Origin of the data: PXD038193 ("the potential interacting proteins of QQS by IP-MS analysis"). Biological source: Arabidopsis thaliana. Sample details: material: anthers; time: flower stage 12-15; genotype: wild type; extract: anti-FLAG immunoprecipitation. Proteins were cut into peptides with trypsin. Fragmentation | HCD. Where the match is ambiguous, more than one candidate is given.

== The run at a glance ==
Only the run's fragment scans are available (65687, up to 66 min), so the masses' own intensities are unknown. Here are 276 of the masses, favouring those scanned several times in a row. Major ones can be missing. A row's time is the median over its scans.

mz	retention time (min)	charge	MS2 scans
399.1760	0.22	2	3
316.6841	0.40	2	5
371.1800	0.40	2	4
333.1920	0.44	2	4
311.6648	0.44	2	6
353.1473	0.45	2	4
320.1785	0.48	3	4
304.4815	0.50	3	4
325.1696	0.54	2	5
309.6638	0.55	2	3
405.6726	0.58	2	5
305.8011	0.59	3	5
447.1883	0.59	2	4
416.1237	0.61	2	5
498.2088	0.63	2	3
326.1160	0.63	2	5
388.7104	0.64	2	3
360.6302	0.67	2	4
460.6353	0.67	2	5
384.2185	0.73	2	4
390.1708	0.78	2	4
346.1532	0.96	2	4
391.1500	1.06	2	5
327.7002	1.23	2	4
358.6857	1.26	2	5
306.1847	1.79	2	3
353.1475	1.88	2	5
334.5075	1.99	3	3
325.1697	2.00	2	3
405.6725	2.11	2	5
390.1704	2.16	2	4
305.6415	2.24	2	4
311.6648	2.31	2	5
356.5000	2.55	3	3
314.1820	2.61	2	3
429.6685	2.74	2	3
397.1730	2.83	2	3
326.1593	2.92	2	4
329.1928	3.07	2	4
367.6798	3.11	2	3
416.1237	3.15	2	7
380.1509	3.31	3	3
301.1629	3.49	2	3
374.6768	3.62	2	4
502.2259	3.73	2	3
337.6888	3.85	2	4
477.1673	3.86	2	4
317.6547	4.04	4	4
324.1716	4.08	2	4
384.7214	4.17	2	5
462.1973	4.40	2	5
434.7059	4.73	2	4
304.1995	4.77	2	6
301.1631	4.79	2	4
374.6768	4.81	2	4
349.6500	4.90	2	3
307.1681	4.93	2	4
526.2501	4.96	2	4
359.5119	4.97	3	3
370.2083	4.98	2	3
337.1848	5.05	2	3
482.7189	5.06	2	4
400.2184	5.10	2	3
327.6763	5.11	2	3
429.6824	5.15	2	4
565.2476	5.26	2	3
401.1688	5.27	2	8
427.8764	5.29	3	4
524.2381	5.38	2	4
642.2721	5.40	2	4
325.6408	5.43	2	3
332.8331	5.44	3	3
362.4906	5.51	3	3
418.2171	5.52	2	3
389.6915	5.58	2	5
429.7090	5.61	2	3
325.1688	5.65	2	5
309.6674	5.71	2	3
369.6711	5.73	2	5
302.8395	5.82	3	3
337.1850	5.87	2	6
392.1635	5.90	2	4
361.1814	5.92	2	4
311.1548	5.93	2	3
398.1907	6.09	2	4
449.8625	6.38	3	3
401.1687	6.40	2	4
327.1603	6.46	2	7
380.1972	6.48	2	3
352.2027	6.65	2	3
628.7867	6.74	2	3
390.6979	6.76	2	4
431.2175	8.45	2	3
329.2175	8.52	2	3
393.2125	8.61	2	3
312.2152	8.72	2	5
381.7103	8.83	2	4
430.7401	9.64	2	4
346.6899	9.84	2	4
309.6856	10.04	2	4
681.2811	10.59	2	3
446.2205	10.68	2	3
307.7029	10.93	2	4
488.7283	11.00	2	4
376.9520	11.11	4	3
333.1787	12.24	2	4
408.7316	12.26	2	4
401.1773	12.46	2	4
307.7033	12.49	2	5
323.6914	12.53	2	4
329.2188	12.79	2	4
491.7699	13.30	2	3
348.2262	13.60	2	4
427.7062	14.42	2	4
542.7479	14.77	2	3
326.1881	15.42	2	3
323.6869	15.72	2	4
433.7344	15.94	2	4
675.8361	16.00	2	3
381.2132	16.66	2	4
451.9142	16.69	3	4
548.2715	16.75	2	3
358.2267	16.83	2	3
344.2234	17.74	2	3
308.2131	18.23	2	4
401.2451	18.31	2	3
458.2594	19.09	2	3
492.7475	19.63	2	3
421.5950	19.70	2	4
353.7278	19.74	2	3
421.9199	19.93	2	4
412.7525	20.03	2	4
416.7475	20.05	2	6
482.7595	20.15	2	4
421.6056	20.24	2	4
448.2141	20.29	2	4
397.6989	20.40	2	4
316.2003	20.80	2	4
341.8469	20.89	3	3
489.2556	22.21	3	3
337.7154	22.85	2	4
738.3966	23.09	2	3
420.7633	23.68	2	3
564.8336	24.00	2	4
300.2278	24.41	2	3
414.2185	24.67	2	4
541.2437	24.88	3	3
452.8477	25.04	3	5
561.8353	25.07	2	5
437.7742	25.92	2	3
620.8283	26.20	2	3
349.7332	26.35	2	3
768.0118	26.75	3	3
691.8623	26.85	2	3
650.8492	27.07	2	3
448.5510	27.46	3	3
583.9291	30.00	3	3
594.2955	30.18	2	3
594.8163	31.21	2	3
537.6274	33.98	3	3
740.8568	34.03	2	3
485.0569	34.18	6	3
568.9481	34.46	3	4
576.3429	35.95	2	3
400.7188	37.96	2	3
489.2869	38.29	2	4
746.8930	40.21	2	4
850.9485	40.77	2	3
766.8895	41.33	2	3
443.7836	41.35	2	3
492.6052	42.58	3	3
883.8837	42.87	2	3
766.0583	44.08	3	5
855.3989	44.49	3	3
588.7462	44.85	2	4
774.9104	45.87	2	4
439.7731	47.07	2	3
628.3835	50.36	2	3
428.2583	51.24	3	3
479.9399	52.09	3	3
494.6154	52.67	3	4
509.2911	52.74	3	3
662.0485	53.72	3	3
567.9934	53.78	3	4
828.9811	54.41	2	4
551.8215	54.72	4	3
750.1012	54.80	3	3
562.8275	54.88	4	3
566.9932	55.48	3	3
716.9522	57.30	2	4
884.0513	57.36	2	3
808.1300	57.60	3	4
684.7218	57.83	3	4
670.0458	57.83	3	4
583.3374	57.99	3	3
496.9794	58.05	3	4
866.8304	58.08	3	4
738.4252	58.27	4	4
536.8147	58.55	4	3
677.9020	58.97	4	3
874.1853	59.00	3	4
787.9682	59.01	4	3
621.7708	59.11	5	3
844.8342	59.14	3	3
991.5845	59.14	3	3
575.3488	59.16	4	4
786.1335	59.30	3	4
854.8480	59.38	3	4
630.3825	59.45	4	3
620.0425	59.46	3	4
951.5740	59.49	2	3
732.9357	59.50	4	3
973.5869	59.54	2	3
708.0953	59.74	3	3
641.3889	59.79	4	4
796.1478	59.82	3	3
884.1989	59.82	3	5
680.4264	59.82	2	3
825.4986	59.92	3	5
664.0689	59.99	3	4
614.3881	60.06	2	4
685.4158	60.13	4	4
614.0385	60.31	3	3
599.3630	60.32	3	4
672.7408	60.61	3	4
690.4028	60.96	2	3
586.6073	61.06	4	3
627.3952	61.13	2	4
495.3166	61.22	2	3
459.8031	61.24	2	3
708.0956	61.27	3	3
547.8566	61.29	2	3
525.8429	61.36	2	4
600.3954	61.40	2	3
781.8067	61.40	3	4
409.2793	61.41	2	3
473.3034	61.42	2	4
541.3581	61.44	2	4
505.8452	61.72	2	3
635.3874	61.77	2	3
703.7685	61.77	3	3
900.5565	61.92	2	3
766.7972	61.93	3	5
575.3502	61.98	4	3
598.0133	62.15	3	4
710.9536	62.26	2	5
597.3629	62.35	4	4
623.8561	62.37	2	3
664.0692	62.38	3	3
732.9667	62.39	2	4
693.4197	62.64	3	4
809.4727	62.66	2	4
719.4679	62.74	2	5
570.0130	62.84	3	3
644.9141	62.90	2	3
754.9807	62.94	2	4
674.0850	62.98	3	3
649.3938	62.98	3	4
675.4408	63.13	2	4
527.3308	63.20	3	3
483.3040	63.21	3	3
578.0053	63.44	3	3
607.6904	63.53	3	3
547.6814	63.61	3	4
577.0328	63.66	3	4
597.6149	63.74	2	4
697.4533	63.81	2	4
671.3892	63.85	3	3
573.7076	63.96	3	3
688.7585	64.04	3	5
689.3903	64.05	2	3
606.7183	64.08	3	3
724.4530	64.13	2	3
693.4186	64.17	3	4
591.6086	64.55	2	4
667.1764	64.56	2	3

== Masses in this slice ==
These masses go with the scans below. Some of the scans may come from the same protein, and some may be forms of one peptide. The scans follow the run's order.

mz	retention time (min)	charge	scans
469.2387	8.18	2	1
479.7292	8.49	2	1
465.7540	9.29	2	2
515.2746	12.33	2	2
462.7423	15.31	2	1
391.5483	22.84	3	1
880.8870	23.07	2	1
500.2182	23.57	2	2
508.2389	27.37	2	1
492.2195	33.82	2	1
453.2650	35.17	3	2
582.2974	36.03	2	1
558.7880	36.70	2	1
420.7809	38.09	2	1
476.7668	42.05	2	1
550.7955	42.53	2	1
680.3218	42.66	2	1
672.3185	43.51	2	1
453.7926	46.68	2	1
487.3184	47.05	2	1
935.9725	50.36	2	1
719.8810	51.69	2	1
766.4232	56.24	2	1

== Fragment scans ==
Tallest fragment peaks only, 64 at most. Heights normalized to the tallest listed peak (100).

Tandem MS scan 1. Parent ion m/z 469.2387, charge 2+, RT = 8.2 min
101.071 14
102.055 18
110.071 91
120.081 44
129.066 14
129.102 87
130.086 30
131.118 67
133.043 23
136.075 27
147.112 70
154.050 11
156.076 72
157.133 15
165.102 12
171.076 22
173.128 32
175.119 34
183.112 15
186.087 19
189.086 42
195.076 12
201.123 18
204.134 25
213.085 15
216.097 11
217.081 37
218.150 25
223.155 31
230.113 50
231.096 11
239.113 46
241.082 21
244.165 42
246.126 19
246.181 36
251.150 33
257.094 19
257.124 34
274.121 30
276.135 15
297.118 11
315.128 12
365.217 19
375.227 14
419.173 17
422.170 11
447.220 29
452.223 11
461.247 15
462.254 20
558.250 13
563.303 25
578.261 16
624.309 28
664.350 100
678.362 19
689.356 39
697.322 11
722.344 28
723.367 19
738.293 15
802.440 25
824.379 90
Identified fragments:
| m/z | ion |
|---|---|
| 102.055 | Imm-E |
| 129.102 | y1-H2O+ |
| 130.086 | y1-NH3+ |
| 133.043 | Imm-C(cam) |
| 147.112 | y1+ |
| 246.126 | a2+ |
| 246.181 | y2+ |
| 274.121 | b2+ |
| 419.173 | internal TTSE |
| 462.254 | y4+ |
| 563.303 | y5+ |
| 664.350 | y6+ |
| 824.379 | y7+ |
Candidate peptides: {"IC[Carbamidomethyl]TTSEVK": 0.99}
Protein: Uncharacterized protein At2g23090 (At2g23090, O64818)

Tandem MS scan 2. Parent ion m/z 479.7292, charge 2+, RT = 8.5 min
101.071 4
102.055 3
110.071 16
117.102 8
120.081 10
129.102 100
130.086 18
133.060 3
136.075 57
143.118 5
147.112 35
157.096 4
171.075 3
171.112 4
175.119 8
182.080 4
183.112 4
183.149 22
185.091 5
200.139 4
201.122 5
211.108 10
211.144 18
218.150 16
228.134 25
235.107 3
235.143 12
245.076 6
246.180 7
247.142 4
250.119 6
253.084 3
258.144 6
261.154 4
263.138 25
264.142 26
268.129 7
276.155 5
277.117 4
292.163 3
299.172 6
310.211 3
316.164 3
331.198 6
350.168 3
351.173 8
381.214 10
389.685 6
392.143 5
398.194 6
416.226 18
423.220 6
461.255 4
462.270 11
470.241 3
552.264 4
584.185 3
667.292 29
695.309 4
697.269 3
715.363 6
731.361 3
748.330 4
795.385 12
Identified fragments:
| m/z | ion |
|---|---|
| 102.055 | Imm-E |
| 120.081 | Imm-F |
| 129.102 | y1-H2O+ |
| 130.086 | y1-NH3+ |
| 136.075 | Imm-Y |
| 147.112 | y1+ |
| 258.144 | y2-H2O+ |
| 276.155 | y2+ |
| 292.163 | b2+ |
| 389.685 | y6-NH3++ |
| 392.143 | internal DEF |
| 398.194 | y6++ |
| 423.220 | y3+ |
| 552.264 | y4+ |
| 667.292 | y5+ |
| 795.385 | y6+ |
Candidate peptides: {"YKDEFEK": 0.99}
Protein: 26S proteasome non-ATPase regulatory subunit 12 homolog A (RPN5A, Q9FIB6)

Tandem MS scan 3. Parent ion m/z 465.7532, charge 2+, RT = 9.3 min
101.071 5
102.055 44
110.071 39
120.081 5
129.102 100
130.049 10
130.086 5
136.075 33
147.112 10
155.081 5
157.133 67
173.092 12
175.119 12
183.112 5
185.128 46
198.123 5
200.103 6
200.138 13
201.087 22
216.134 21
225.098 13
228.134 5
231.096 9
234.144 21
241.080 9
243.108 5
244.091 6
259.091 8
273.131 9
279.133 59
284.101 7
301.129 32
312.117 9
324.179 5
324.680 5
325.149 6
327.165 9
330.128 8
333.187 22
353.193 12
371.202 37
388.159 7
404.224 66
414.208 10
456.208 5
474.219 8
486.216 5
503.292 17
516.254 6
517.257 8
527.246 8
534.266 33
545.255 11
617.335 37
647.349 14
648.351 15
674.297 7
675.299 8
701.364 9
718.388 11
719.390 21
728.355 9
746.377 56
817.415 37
Identified fragments:
| m/z | ion |
|---|---|
| 102.055 | Imm-E |
| 157.133 | a2+ |
| 175.119 | y1+ |
| 185.128 | b2+ |
| 228.134 | internal VAG |
| 333.187 | y3+ |
| 404.224 | y4+ |
| 503.292 | y5+ |
| 617.335 | y6+ |
| 746.377 | y7+ |
| 817.415 | y8+ |
Candidate peptides: {"LAENVAGTR": 0.99}
Protein: 26S proteasome non-ATPase regulatory subunit 12 homolog A (RPN5A, Q9FIB6) (or a close relative)

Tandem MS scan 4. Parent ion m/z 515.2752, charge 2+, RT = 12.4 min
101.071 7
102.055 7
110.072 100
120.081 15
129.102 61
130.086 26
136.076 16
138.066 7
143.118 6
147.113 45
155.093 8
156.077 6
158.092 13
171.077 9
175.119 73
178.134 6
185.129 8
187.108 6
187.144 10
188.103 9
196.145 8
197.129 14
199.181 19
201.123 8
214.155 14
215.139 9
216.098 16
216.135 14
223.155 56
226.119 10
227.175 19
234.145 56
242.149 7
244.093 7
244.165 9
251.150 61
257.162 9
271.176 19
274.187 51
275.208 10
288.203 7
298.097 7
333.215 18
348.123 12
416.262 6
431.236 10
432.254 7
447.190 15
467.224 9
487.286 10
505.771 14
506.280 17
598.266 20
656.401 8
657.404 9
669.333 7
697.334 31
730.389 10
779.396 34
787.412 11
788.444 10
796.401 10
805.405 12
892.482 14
Identified fragments:
| m/z | ion |
|---|---|
| 102.055 | Imm-E |
| 110.072 | Imm-H |
| 129.102 | y1-H2O+ |
| 130.086 | y1-NH3+ |
| 147.113 | y1+ |
| 187.108 | internal VS |
| 201.123 | internal LS |
| 216.135 | y2-H2O+ |
| 223.155 | a2+ |
| 234.145 | y2+ |
| 251.150 | b2+ |
| 333.215 | y3+ |
| 348.123 | internal SEM |
| 447.190 | internal SEMV |
| 467.224 | b4+ |
| 598.266 | b5+ |
| 697.334 | b6+ |
| 779.396 | y7+ |
| 796.401 | b7+ |
| 892.482 | y8+ |
Candidate peptides: {"HLSEMVVSK": 0.99}
Protein: 26S proteasome non-ATPase regulatory subunit 12 homolog A (RPN5A, Q9FIB6) (or a close relative)

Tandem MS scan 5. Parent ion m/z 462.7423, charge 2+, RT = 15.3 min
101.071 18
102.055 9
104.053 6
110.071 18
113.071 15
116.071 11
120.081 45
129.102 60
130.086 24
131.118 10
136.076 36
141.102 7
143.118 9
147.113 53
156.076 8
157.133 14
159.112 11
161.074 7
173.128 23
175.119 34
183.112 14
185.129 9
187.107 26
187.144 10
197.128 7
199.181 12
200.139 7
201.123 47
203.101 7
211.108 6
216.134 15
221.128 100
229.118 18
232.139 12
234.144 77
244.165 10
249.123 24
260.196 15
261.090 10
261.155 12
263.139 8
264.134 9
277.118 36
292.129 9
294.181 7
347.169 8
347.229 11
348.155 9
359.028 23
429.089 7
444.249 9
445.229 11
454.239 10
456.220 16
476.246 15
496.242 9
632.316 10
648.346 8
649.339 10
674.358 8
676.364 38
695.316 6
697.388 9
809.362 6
Identified fragments:
| m/z | ion |
|---|---|
| 101.071 | Imm-Q |
| 120.081 | Imm-F |
| 129.102 | y1-H2O+ |
| 130.086 | y1-NH3+ |
| 147.113 | y1+ |
| 221.128 | a2+ |
| 249.123 | b2+ |
| 261.155 | y2+ |
| 476.246 | y4+ |
| 676.364 | y6+ |
Candidate peptides: {"TFSLSQNK": 0.98}
Protein: AT5g35440/MOK9_2 (NOT10, Q93ZI7)

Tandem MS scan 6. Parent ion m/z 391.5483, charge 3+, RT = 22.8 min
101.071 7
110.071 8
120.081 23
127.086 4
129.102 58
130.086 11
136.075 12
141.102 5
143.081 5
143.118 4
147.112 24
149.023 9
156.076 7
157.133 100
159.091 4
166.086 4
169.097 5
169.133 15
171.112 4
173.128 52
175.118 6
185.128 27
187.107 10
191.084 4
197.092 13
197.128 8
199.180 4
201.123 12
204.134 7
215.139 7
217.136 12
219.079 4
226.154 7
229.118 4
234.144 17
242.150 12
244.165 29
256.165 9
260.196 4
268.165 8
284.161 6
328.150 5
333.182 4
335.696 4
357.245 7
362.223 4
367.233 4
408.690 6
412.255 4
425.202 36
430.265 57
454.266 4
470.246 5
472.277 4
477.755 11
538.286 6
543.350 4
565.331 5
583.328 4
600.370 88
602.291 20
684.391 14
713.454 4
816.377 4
Identified fragments:
| m/z | ion |
|---|---|
| 129.102 | y1-H2O+ |
| 130.086 | y1-NH3+ |
| 147.112 | y1+ |
| 159.091 | Imm-W |
| 173.128 | a2+ |
| 187.107 | y2-NH3+ |
| 201.123 | b2+ |
| 204.134 | y2+ |
| 477.755 | y8-H2O++ |
| 602.291 | y5+ |
Candidate peptides: {"TVELKPDWGK": 0.90}
Protein: Hsp70-Hsp90 organizing protein 2 (HOP2, Q5XEP2)

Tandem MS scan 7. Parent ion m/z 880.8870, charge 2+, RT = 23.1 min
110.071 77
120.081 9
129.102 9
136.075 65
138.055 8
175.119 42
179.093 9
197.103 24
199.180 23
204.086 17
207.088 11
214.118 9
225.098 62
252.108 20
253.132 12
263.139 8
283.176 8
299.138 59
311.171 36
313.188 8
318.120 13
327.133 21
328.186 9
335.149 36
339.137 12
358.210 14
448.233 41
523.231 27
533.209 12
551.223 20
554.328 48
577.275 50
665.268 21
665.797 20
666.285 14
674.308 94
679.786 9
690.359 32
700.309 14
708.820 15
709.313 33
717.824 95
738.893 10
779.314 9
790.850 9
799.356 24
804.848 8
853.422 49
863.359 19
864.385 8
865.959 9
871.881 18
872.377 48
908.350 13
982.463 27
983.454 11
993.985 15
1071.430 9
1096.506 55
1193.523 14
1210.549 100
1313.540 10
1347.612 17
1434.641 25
Identified fragments:
| m/z | ion |
|---|---|
| 110.071 | Imm-H |
| 136.075 | Imm-Y |
| 175.119 | y1+ |
| 197.103 | internal SH-CO |
| 207.088 | internal SH-H2O |
| 225.098 | internal SH |
| 252.108 | internal HN |
| 299.138 | a2+ |
| 318.120 | y2-NH3+ |
| 327.133 | b2+ |
| 335.149 | y2+ |
| 339.137 | internal SHN |
| 448.233 | y3+ |
| 523.231 | a4+ |
| 533.209 | b4-H2O+ |
| 551.223 | b4+ |
| 577.275 | y4+ |
| 665.268 | b5+ |
| 665.797 | y10-NH3++ |
| 674.308 | y10++ |
| 690.359 | y5+ |
| 708.820 | y11-H2O++ |
| 709.313 | y11-NH3++ |
| 717.824 | y11++ |
| 779.314 | b6+ |
| 790.850 | y12-NH3++ |
| 799.356 | y12++ |
| 853.422 | y6+ |
| 871.881 | precursor-H2O++ |
| 872.377 | precursor-NH3++ |
| 908.350 | b7+ |
| 982.463 | y7+ |
| 1096.506 | y8+ |
| 1193.523 | y9-NH3+ |
| 1210.549 | y9+ |
| 1313.540 | b10+ |
| 1347.612 | y10+ |
| 1434.641 | y11+ |
Candidate peptides: {"YYSHNNEYIEIC[Carbamidomethyl]R": 0.99}
Protein: 26S proteasome non-ATPase regulatory subunit 12 homolog A (RPN5A, Q9FIB6) (or a close relative)

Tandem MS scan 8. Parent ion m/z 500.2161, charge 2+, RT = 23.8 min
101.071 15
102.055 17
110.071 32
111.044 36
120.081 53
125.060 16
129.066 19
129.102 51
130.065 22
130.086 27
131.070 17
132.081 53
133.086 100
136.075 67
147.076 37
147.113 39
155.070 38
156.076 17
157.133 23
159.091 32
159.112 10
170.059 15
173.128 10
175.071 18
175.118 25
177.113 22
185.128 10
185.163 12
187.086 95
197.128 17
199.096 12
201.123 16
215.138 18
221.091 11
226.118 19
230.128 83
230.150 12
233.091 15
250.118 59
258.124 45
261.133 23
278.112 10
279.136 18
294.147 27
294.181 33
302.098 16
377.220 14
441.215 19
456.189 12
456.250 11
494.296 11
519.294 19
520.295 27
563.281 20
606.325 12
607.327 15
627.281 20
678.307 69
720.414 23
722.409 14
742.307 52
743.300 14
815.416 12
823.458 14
Identified fragments:
| m/z | ion |
|---|---|
| 120.081 | Imm-F |
| 129.102 | y1-H2O+ |
| 130.086 | y1-NH3+ |
| 147.113 | y1+ |
| 159.091 | Imm-W |
| 230.128 | a2+ |
| 230.150 | y2-CH4SO+ |
| 258.124 | b2+ |
| 294.147 | y2+ |
| 302.098 | internal DAD |
| 377.220 | y3-CH4SO+ |
| 441.215 | y3+ |
| 563.281 | y5-CH4SO+ |
| 627.281 | y5+ |
| 678.307 | y6-CH4SO+ |
| 742.307 | y6+ |
Candidate peptides: {"AWDADFM[Oxidation]K": 0.99}
Protein: SKP1-like protein 1A (SKP1A, Q39255)

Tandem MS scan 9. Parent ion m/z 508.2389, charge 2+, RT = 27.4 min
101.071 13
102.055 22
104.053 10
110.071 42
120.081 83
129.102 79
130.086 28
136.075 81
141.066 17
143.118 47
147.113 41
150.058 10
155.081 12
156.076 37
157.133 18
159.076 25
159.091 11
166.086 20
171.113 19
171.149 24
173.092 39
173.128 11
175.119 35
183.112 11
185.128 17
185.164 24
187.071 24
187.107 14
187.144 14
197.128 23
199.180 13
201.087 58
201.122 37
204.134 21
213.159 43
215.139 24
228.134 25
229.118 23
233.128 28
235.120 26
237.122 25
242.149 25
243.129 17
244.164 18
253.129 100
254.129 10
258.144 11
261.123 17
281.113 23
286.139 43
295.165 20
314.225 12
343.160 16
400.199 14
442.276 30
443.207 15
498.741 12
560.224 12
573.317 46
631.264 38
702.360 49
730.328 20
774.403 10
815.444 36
Identified fragments:
| m/z | ion |
|---|---|
| 110.071 | Imm-H |
| 120.081 | Imm-F |
| 156.076 | y1+ |
| 159.076 | a2+ |
| 187.071 | b2+ |
| 235.120 | y2-H2O+ |
| 253.129 | y2+ |
| 258.144 | a3+ |
| 286.139 | b3+ |
| 400.199 | y3+ |
| 560.224 | y4+ |
| 631.264 | y5+ |
| 730.328 | y6+ |
Candidate peptides: {"ADVVAC[Carbamidomethyl]FPH": 0.99}
Protein: Uncharacterized protein At2g23090 (At2g23090, O64818)

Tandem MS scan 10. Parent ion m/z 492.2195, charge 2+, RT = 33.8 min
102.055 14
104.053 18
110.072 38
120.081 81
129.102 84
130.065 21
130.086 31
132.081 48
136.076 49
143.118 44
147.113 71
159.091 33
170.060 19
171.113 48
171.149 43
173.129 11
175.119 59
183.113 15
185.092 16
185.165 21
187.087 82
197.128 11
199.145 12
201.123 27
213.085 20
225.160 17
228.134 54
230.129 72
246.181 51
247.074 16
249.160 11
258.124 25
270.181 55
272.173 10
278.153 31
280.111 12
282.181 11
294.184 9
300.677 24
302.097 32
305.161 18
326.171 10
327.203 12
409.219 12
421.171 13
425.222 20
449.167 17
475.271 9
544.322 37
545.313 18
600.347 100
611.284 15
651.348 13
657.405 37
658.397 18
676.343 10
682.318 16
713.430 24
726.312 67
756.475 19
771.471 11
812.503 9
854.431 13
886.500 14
Compared with scan 8, the neutral mass is about 15.99 Da lighter. Recurring here: scan 8's b2+ and y1+. Shifted by that mass: that scan's y2+ to 278.153, y3+ to 425.222, y5+ to 611.284, y6+ to 726.312.
Identified fragments:
| m/z | ion |
|---|---|
| 104.053 | Imm-M |
| 120.081 | Imm-F |
| 129.102 | y1-H2O+ |
| 130.086 | y1-NH3+ |
| 147.113 | y1+ |
| 159.091 | Imm-W |
| 230.129 | a2+ |
| 258.124 | b2+ |
| 278.153 | y2+ |
| 302.097 | internal DAD |
| 425.222 | y3+ |
| 449.167 | internal DADF |
| 611.284 | y5+ |
| 726.312 | y6+ |
Candidate peptides: {"AWDADFMK": 0.99}
Protein: SKP1-like protein 1A (SKP1A, Q39255)

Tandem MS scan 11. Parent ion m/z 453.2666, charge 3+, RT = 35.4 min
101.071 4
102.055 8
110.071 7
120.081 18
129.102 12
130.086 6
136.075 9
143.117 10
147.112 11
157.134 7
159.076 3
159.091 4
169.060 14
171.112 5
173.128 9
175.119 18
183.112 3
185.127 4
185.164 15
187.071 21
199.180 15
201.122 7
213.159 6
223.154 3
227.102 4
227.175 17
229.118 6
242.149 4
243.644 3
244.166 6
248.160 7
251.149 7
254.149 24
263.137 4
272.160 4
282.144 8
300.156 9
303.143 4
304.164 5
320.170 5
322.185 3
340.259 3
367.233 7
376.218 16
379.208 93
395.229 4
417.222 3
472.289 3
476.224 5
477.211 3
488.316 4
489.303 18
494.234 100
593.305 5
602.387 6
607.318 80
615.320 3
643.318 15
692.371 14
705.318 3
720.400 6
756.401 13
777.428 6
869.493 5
Identified fragments:
| m/z | ion |
|---|---|
| 102.055 | Imm-E |
| 129.102 | y1-H2O+ |
| 130.086 | y1-NH3+ |
| 136.075 | Imm-Y |
| 147.112 | y1+ |
| 248.160 | y2+ |
| 303.143 | b2-NH3+ |
| 320.170 | b2+ |
| 376.218 | y4+ |
| 417.222 | b3+ |
| 489.303 | y5+ |
| 602.387 | y6+ |
| 615.320 | a5+ |
| 643.318 | b5+ |
| 756.401 | b6+ |
| 869.493 | b7+ |
Candidate peptides: {"YRPPELLLGATK": 0.99}
Protein: Cyclin-dependent kinase C-1 (CDKC-1, Q9LFT8) (or a close relative)

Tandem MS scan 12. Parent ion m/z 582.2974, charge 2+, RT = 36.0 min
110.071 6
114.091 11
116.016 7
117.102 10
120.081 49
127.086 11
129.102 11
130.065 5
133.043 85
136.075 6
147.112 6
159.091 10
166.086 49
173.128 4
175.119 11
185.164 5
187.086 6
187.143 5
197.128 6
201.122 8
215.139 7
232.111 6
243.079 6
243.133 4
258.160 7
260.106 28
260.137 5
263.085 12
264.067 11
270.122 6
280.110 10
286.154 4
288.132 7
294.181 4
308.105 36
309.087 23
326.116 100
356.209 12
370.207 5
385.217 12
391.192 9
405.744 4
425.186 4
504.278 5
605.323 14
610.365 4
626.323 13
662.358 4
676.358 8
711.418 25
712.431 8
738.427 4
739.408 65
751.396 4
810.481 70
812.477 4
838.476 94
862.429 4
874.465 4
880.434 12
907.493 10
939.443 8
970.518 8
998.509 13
Identified fragments:
| m/z | ion |
|---|---|
| 120.081 | Imm-F |
| 133.043 | Imm-C(cam) |
| 166.086 | y1+ |
| 201.122 | a2+ |
| 232.111 | internal VC[Carbamidomethyl]-CO |
| 260.106 | internal VC[Carbamidomethyl] |
| 308.105 | y2-H2O+ |
| 326.116 | y2+ |
| 370.207 | b7++ |
| 385.217 | b3+ |
| 425.186 | y3+ |
| 626.323 | b6+ |
| 739.408 | b7+ |
| 810.481 | a8+ |
| 838.476 | b8+ |
| 970.518 | a9+ |
| 998.509 | b9+ |
Candidate peptides: {"IDRPSGIVC[Carbamidomethyl]F": 0.99}
Protein: 26S proteasome non-ATPase regulatory subunit 12 homolog A (RPN5A, Q9FIB6)

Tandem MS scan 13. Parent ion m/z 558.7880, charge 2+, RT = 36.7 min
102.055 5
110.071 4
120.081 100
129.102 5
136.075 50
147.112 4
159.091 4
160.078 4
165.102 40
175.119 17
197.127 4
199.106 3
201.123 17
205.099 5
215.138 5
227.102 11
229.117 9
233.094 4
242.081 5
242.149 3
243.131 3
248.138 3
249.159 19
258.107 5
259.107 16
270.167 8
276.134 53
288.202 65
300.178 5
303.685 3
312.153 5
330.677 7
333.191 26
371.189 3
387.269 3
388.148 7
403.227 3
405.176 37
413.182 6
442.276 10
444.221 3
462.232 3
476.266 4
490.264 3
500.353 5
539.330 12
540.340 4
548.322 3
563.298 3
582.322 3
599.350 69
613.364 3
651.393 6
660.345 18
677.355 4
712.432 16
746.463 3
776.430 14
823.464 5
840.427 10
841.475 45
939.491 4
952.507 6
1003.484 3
Identified fragments:
| m/z | ion |
|---|---|
| 102.055 | Imm-E |
| 136.075 | Imm-Y |
| 175.119 | y1+ |
| 249.159 | a2+ |
| 288.202 | y2+ |
| 330.677 | y5-NH3++ |
| 548.322 | y4+ |
| 613.364 | y5-CH4SO+ |
| 660.345 | y5-NH3+ |
| 677.355 | y5+ |
| 776.430 | y6-CH4SO+ |
| 840.427 | y6+ |
| 939.491 | y7-CH4SO+ |
| 1003.484 | y7+ |
Candidate peptides: {"IYYELM[Oxidation]IR": 0.90}
Protein: 26S proteasome non-ATPase regulatory subunit 12 homolog A (RPN5A, Q9FIB6) (or a close relative)

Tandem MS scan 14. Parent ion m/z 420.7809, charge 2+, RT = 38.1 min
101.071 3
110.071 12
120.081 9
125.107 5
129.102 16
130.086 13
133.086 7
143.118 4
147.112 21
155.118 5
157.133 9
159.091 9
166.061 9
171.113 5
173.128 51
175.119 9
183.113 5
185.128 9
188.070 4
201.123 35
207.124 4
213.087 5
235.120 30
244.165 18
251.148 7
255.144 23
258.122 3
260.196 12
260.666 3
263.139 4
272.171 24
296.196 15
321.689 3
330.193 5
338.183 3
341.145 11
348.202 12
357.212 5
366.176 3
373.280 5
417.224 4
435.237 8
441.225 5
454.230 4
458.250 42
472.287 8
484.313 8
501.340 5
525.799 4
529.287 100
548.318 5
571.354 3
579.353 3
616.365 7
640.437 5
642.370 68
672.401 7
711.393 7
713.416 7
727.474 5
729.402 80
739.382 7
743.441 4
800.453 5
Identified fragments:
| m/z | ion |
|---|---|
| 129.102 | y1-H2O+ |
| 130.086 | y1-NH3+ |
| 147.112 | y1+ |
| 173.128 | a2+ |
| 183.113 | b2-H2O+ |
| 201.123 | b2+ |
| 244.165 | y2+ |
| 296.196 | b3-H2O+ |
| 484.313 | b5+ |
| 640.437 | y6+ |
| 727.474 | y7+ |
Candidate peptides: {"LSLGIIPK": 0.95}
Protein: Enhanced ethylene response protein 5 (EER5, Q8GWE6)
Probable co-eluting peptide: LPHLSPDQILK (3+, m/z 420.91): y2+ 260.196, b3+ 348.202, y3+ 373.280, y4+ 501.340, b5+ 548.318, y5+ 616.365, y6+ 713.416, y7+ 800.453

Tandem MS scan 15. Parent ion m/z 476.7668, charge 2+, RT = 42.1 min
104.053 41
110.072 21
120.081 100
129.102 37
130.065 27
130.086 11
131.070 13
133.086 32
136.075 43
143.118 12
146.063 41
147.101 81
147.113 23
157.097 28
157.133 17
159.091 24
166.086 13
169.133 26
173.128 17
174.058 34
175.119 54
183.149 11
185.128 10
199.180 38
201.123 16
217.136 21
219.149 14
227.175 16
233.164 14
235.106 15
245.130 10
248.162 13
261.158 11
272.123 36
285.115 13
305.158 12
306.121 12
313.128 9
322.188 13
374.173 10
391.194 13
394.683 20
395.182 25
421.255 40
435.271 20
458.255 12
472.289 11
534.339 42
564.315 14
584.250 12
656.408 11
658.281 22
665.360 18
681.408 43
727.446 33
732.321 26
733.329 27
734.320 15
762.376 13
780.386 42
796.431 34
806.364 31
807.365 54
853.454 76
Identified fragments:
| m/z | ion |
|---|---|
| 120.081 | Imm-F |
| 129.102 | a2+ |
| 157.097 | b2+ |
| 175.119 | y1+ |
| 272.123 | b3+ |
| 305.158 | y2-NH3+ |
| 322.188 | y2+ |
| 421.255 | y3+ |
| 534.339 | y4+ |
| 681.408 | y5+ |
| 796.431 | y6+ |
| 853.454 | y7+ |
Candidate peptides: {"VGDFIVFR": 0.99}
Protein: Early nodulin-like protein 14 (ENODL14, Q9SK27)

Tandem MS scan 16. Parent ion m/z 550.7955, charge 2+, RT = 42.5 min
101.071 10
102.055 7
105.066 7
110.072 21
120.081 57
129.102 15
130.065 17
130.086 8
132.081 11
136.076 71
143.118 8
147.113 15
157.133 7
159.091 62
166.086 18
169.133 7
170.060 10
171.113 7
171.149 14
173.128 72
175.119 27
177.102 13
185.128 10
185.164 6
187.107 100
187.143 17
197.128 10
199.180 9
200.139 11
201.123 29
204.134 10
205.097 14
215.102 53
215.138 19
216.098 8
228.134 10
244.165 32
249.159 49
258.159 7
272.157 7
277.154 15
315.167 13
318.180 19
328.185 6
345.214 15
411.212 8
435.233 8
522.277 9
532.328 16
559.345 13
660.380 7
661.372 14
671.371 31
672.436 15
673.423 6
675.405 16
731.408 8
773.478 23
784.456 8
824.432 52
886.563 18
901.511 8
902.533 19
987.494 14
Relative to scan 13, this peptide measures about 15.99 Da lighter. Recurring here: scan 13's y1+. Shifted by that mass: that scan's y4+ to 532.328, y5+ to 661.372, y6+ to 824.432, y7+ to 987.494.
Identified fragments:
| m/z | ion |
|---|---|
| 102.055 | Imm-E |
| 136.076 | Imm-Y |
| 175.119 | y1+ |
| 249.159 | a2+ |
| 277.154 | b2+ |
| 532.328 | y4+ |
| 661.372 | y5+ |
| 824.432 | y6+ |
| 987.494 | y7+ |
Candidate peptides: {"IYYELMIR": 0.99}
Protein: 26S proteasome non-ATPase regulatory subunit 12 homolog A (RPN5A, Q9FIB6) (or a close relative)
Probable co-eluting peptide: DVLTITLTPK (2+, m/z 550.83): y1+ 147.113, b2+ 215.102, y2+ 244.165, b3+ 328.185, y3+ 345.214, y5+ 559.345, y7+ 773.478, y8+ 886.563

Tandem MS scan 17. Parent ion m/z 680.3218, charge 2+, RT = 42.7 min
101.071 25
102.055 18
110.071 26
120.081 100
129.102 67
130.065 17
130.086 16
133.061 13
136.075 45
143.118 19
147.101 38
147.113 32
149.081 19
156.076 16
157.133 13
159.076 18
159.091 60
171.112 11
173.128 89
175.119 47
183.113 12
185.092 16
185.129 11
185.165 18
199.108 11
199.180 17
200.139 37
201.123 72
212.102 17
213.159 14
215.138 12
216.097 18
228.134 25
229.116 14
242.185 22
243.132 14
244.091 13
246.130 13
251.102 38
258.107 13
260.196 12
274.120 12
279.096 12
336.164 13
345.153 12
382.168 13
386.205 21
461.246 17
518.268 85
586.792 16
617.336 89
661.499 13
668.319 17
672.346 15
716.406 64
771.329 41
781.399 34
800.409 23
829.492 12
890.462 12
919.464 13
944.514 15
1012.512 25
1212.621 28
Identified fragments:
| m/z | ion |
|---|---|
| 136.075 | Imm-Y |
| 175.119 | y1+ |
| 251.102 | a2+ |
| 279.096 | b2+ |
| 668.319 | y5+ |
| 781.399 | y6+ |
Candidate peptides: {"DYNSVLYC[Carbamidomethyl]LGR": 0.90}
Protein: Putative rRNA methyltransferase (AT9943_LOCUS16665, A0A7G2F2G4)

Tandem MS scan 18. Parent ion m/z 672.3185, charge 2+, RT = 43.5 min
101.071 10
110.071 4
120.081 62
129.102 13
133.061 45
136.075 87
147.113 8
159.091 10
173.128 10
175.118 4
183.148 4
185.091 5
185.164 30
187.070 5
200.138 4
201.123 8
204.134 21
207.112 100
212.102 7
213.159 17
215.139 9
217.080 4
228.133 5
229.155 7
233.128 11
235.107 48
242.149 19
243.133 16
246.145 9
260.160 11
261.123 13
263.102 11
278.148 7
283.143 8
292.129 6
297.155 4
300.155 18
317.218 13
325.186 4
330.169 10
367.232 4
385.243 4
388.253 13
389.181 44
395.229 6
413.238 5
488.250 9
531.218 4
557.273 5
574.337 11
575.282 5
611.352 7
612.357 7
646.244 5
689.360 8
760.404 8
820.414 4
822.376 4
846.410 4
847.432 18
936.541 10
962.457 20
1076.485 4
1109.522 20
Identified fragments:
| m/z | ion |
|---|---|
| 120.081 | Imm-F |
| 129.102 | y1-H2O+ |
| 136.075 | Imm-Y |
| 147.113 | y1+ |
| 159.091 | Imm-W |
| 187.070 | internal AD |
| 204.134 | y2+ |
| 207.112 | a2+ |
| 235.107 | b2+ |
| 242.149 | internal ALG |
| 263.102 | internal FD |
| 317.218 | y3+ |
| 388.253 | y4+ |
| 574.337 | y5+ |
| 689.360 | y6+ |
| 760.404 | y7+ |
| 847.432 | y8+ |
| 962.457 | y9+ |
| 1109.522 | y10+ |
Candidate peptides: {"AYFDSADWALGK": 0.99}
Protein: AT5G64130 protein (MHJ24.11, A8MS32)

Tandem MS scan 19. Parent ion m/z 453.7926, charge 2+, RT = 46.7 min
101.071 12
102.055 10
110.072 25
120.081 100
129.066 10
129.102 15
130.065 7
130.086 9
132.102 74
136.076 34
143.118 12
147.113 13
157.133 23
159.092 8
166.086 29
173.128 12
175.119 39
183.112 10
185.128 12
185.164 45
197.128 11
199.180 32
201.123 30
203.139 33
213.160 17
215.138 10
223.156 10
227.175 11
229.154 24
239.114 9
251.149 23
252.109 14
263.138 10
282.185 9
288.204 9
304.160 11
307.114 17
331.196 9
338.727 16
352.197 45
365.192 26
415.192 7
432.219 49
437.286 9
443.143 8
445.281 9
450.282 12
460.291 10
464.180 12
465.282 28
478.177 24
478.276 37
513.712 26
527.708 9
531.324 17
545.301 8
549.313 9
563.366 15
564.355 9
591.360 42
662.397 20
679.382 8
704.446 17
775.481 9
Identified fragments: nothing assigned
Candidate peptides: none found

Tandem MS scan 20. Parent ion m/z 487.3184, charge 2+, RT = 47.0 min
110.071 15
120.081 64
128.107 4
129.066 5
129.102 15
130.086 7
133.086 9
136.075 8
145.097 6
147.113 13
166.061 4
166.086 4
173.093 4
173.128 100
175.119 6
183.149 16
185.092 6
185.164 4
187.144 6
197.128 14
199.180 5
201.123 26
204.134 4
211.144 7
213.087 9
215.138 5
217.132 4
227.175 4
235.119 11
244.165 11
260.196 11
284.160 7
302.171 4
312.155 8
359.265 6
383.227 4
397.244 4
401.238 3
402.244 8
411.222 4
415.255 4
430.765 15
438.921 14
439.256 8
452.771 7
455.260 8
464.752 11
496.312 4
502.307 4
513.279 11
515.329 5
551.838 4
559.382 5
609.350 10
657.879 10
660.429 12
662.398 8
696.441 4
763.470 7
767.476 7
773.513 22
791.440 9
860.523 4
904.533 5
Identified fragments:
| m/z | ion |
|---|---|
| 129.102 | y1-H2O+ |
| 130.086 | y1-NH3+ |
| 147.113 | y1+ |
| 173.128 | a2+ |
| 201.123 | b2+ |
| 260.196 | y2+ |
| 284.160 | internal LTS-H2O |
| 302.171 | internal LTS |
| 359.265 | y3+ |
| 397.244 | b4-H2O+ |
| 401.238 | internal TSIV |
| 415.255 | b4+ |
| 559.382 | y5+ |
| 660.429 | y6+ |
| 773.513 | y7+ |
Candidate peptides: {"SILTSIVLK": 0.99}
Protein: Aspartokinase 1, chloroplastic (AK1, Q9LYU8)

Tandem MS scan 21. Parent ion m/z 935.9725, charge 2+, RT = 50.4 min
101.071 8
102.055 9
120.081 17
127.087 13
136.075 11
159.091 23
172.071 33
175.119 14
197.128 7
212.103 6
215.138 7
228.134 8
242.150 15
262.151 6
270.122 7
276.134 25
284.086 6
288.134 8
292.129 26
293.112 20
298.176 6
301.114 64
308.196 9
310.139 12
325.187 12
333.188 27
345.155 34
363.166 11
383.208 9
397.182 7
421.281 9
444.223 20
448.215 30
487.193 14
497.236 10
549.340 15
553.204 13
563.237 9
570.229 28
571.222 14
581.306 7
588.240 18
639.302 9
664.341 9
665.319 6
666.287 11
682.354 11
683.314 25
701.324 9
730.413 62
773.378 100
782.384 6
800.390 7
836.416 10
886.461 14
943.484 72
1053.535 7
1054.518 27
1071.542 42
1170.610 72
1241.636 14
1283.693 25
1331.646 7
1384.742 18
Identified fragments:
| m/z | ion |
|---|---|
| 101.071 | Imm-Q |
| 102.055 | Imm-E |
| 159.091 | Imm-W |
| 172.071 | b2+ |
| 175.119 | y1+ |
| 197.128 | internal TI-H2O |
| 215.138 | internal TI |
| 228.134 | internal VQ |
| 262.151 | y2+ |
| 270.122 | internal WT-H2O |
| 284.086 | b3-NH3+ |
| 288.134 | internal WT |
| 301.114 | b3+ |
| 333.188 | y3+ |
| 448.215 | y4+ |
| 487.193 | b4+ |
| 563.237 | y5+ |
| 570.229 | b5-H2O+ |
| 588.240 | b5+ |
| 683.314 | b6-H2O+ |
| 701.324 | b6+ |
| 773.378 | y7+ |
| 782.384 | b7-H2O+ |
| 800.390 | b7+ |
| 886.461 | y8+ |
| 943.484 | y9+ |
| 1053.535 | y10-H2O+ |
| 1054.518 | y10-NH3+ |
| 1071.542 | y10+ |
| 1170.610 | y11+ |
| 1283.693 | y12+ |
| 1384.742 | y13+ |
Candidate peptides: {"NGEWTIVQGLPIDDASR": 0.99}
Protein: Malate dehydrogenase 2, cytoplasmic (MDH2, P57106)

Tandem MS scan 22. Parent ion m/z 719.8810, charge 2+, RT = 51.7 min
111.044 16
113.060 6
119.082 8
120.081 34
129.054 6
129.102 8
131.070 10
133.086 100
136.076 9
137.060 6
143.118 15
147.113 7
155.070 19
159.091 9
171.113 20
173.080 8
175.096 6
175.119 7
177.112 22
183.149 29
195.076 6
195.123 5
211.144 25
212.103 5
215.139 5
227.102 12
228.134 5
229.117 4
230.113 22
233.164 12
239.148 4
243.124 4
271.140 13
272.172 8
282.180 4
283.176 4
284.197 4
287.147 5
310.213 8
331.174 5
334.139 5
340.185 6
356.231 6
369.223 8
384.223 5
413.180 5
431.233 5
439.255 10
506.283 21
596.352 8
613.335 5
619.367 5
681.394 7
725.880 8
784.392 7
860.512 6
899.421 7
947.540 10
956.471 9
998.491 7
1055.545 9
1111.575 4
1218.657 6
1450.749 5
Identified fragments:
| m/z | ion |
|---|---|
| 120.081 | Imm-F |
| 129.102 | a2+ |
| 136.076 | Imm-Y |
| 147.113 | y1+ |
| 271.140 | b3+ |
| 356.231 | a4+ |
| 384.223 | b4+ |
| 956.471 | y8+ |
| 1055.545 | y9+ |
Candidate peptides: {"VGNLVEAYLAFDK": 0.90}
Protein: Enhanced ethylene response protein 5 (EER5, Q8GWE6)

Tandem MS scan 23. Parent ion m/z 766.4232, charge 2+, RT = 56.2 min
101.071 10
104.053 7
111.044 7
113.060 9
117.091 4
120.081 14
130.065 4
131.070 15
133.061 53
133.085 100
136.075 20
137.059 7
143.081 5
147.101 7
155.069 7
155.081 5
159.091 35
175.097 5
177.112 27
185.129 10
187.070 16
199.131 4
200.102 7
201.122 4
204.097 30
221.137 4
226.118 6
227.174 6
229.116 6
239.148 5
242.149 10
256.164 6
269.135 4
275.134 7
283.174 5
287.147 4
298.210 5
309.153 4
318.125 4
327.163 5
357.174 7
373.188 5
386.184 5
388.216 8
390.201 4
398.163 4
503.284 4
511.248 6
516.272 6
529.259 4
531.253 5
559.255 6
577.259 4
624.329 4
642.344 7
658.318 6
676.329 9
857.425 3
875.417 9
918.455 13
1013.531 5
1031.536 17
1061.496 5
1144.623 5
Identified fragments:
| m/z | ion |
|---|---|
| 101.071 | Imm-Q |
| 120.081 | Imm-F |
| 133.061 | y1+ |
| 187.070 | y2-NH3+ |
| 201.122 | a2+ |
| 204.097 | y2+ |
| 229.116 | b2+ |
| 256.164 | internal LAA |
| 275.134 | y3+ |
| 298.210 | internal ILA |
| 357.174 | b3+ |
| 388.216 | y4+ |
| 390.201 | internal LFE |
| 503.284 | internal LFEL |
| 511.248 | b5-H2O+ |
| 529.259 | b5+ |
| 624.329 | b6-H2O+ |
| 642.344 | b6+ |
| 918.455 | b8+ |
| 1013.531 | b9-H2O+ |
| 1031.536 | b9+ |
| 1144.623 | b10+ |
Candidate peptides: {"IDQATLFELILAAN": 0.99}
Protein: SKP1-like protein 1A (SKP1A, Q39255)

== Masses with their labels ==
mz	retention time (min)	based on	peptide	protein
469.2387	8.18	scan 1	IC[Carbamidomethyl]TTSEVK	At2g23090
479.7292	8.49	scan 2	YKDEFEK	RPN5A
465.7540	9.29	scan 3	LAENVAGTR	RPN5A (or a close relative)
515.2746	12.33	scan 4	HLSEMVVSK	RPN5A (or a close relative)
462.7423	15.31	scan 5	TFSLSQNK	NOT10
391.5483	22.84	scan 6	TVELKPDWGK	HOP2
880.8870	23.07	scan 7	YYSHNNEYIEIC[Carbamidomethyl]R	RPN5A (or a close relative)
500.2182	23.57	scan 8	AWDADFM[Oxidation]K	SKP1A
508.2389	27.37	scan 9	ADVVAC[Carbamidomethyl]FPH	At2g23090
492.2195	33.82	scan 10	AWDADFMK	SKP1A
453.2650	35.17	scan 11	YRPPELLLGATK	CDKC-1 (or a close relative)
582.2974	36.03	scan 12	IDRPSGIVC[Carbamidomethyl]F	RPN5A
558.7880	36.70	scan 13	IYYELM[Oxidation]IR	RPN5A (or a close relative)
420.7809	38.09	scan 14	LSLGIIPK	EER5
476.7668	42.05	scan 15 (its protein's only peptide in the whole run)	VGDFIVFR	ENODL14 (rests on one peptide)
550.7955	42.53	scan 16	IYYELMIR	RPN5A (or a close relative)
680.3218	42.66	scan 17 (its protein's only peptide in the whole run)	DYNSVLYC[Carbamidomethyl]LGR	Putative rRNA methyltransferase (A0A7G2F2G4) (rests on one peptide)
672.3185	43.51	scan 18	AYFDSADWALGK	MHJ24.11
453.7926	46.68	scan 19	unknown	-
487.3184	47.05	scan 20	SILTSIVLK	AK1
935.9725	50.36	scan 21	NGEWTIVQGLPIDDASR	MDH2
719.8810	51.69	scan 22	VGNLVEAYLAFDK	EER5
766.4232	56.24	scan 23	IDQATLFELILAAN	SKP1A

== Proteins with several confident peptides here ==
- Scans 1 and 9: 2 peptides of Uncharacterized protein At2g23090 (At2g23090, O64818). These scans cover residues 48-55 and 67-75 of its 78 residues.
- Scans 2, 3, 4, 7, 12, 13 and 16: 6 peptides of 26S proteasome non-ATPase regulatory subunit 12 homolog A (RPN5A, Q9FIB6). These scans cover residues 23-31, 215-235, 314-320, 375-383 and 389-398 of its 442 residues. 4 of the peptides could also come from a close relative.
- Scans 8, 10 and 23: 2 peptides of SKP1-like protein 1A (SKP1A, Q39255). These scans cover residues 85-106 of its 160 residues.
- Scans 14 and 22: 2 peptides of Enhanced ethylene response protein 5 (EER5, Q8GWE6). These scans cover residues 87-99 and 266-273 of its 413 residues.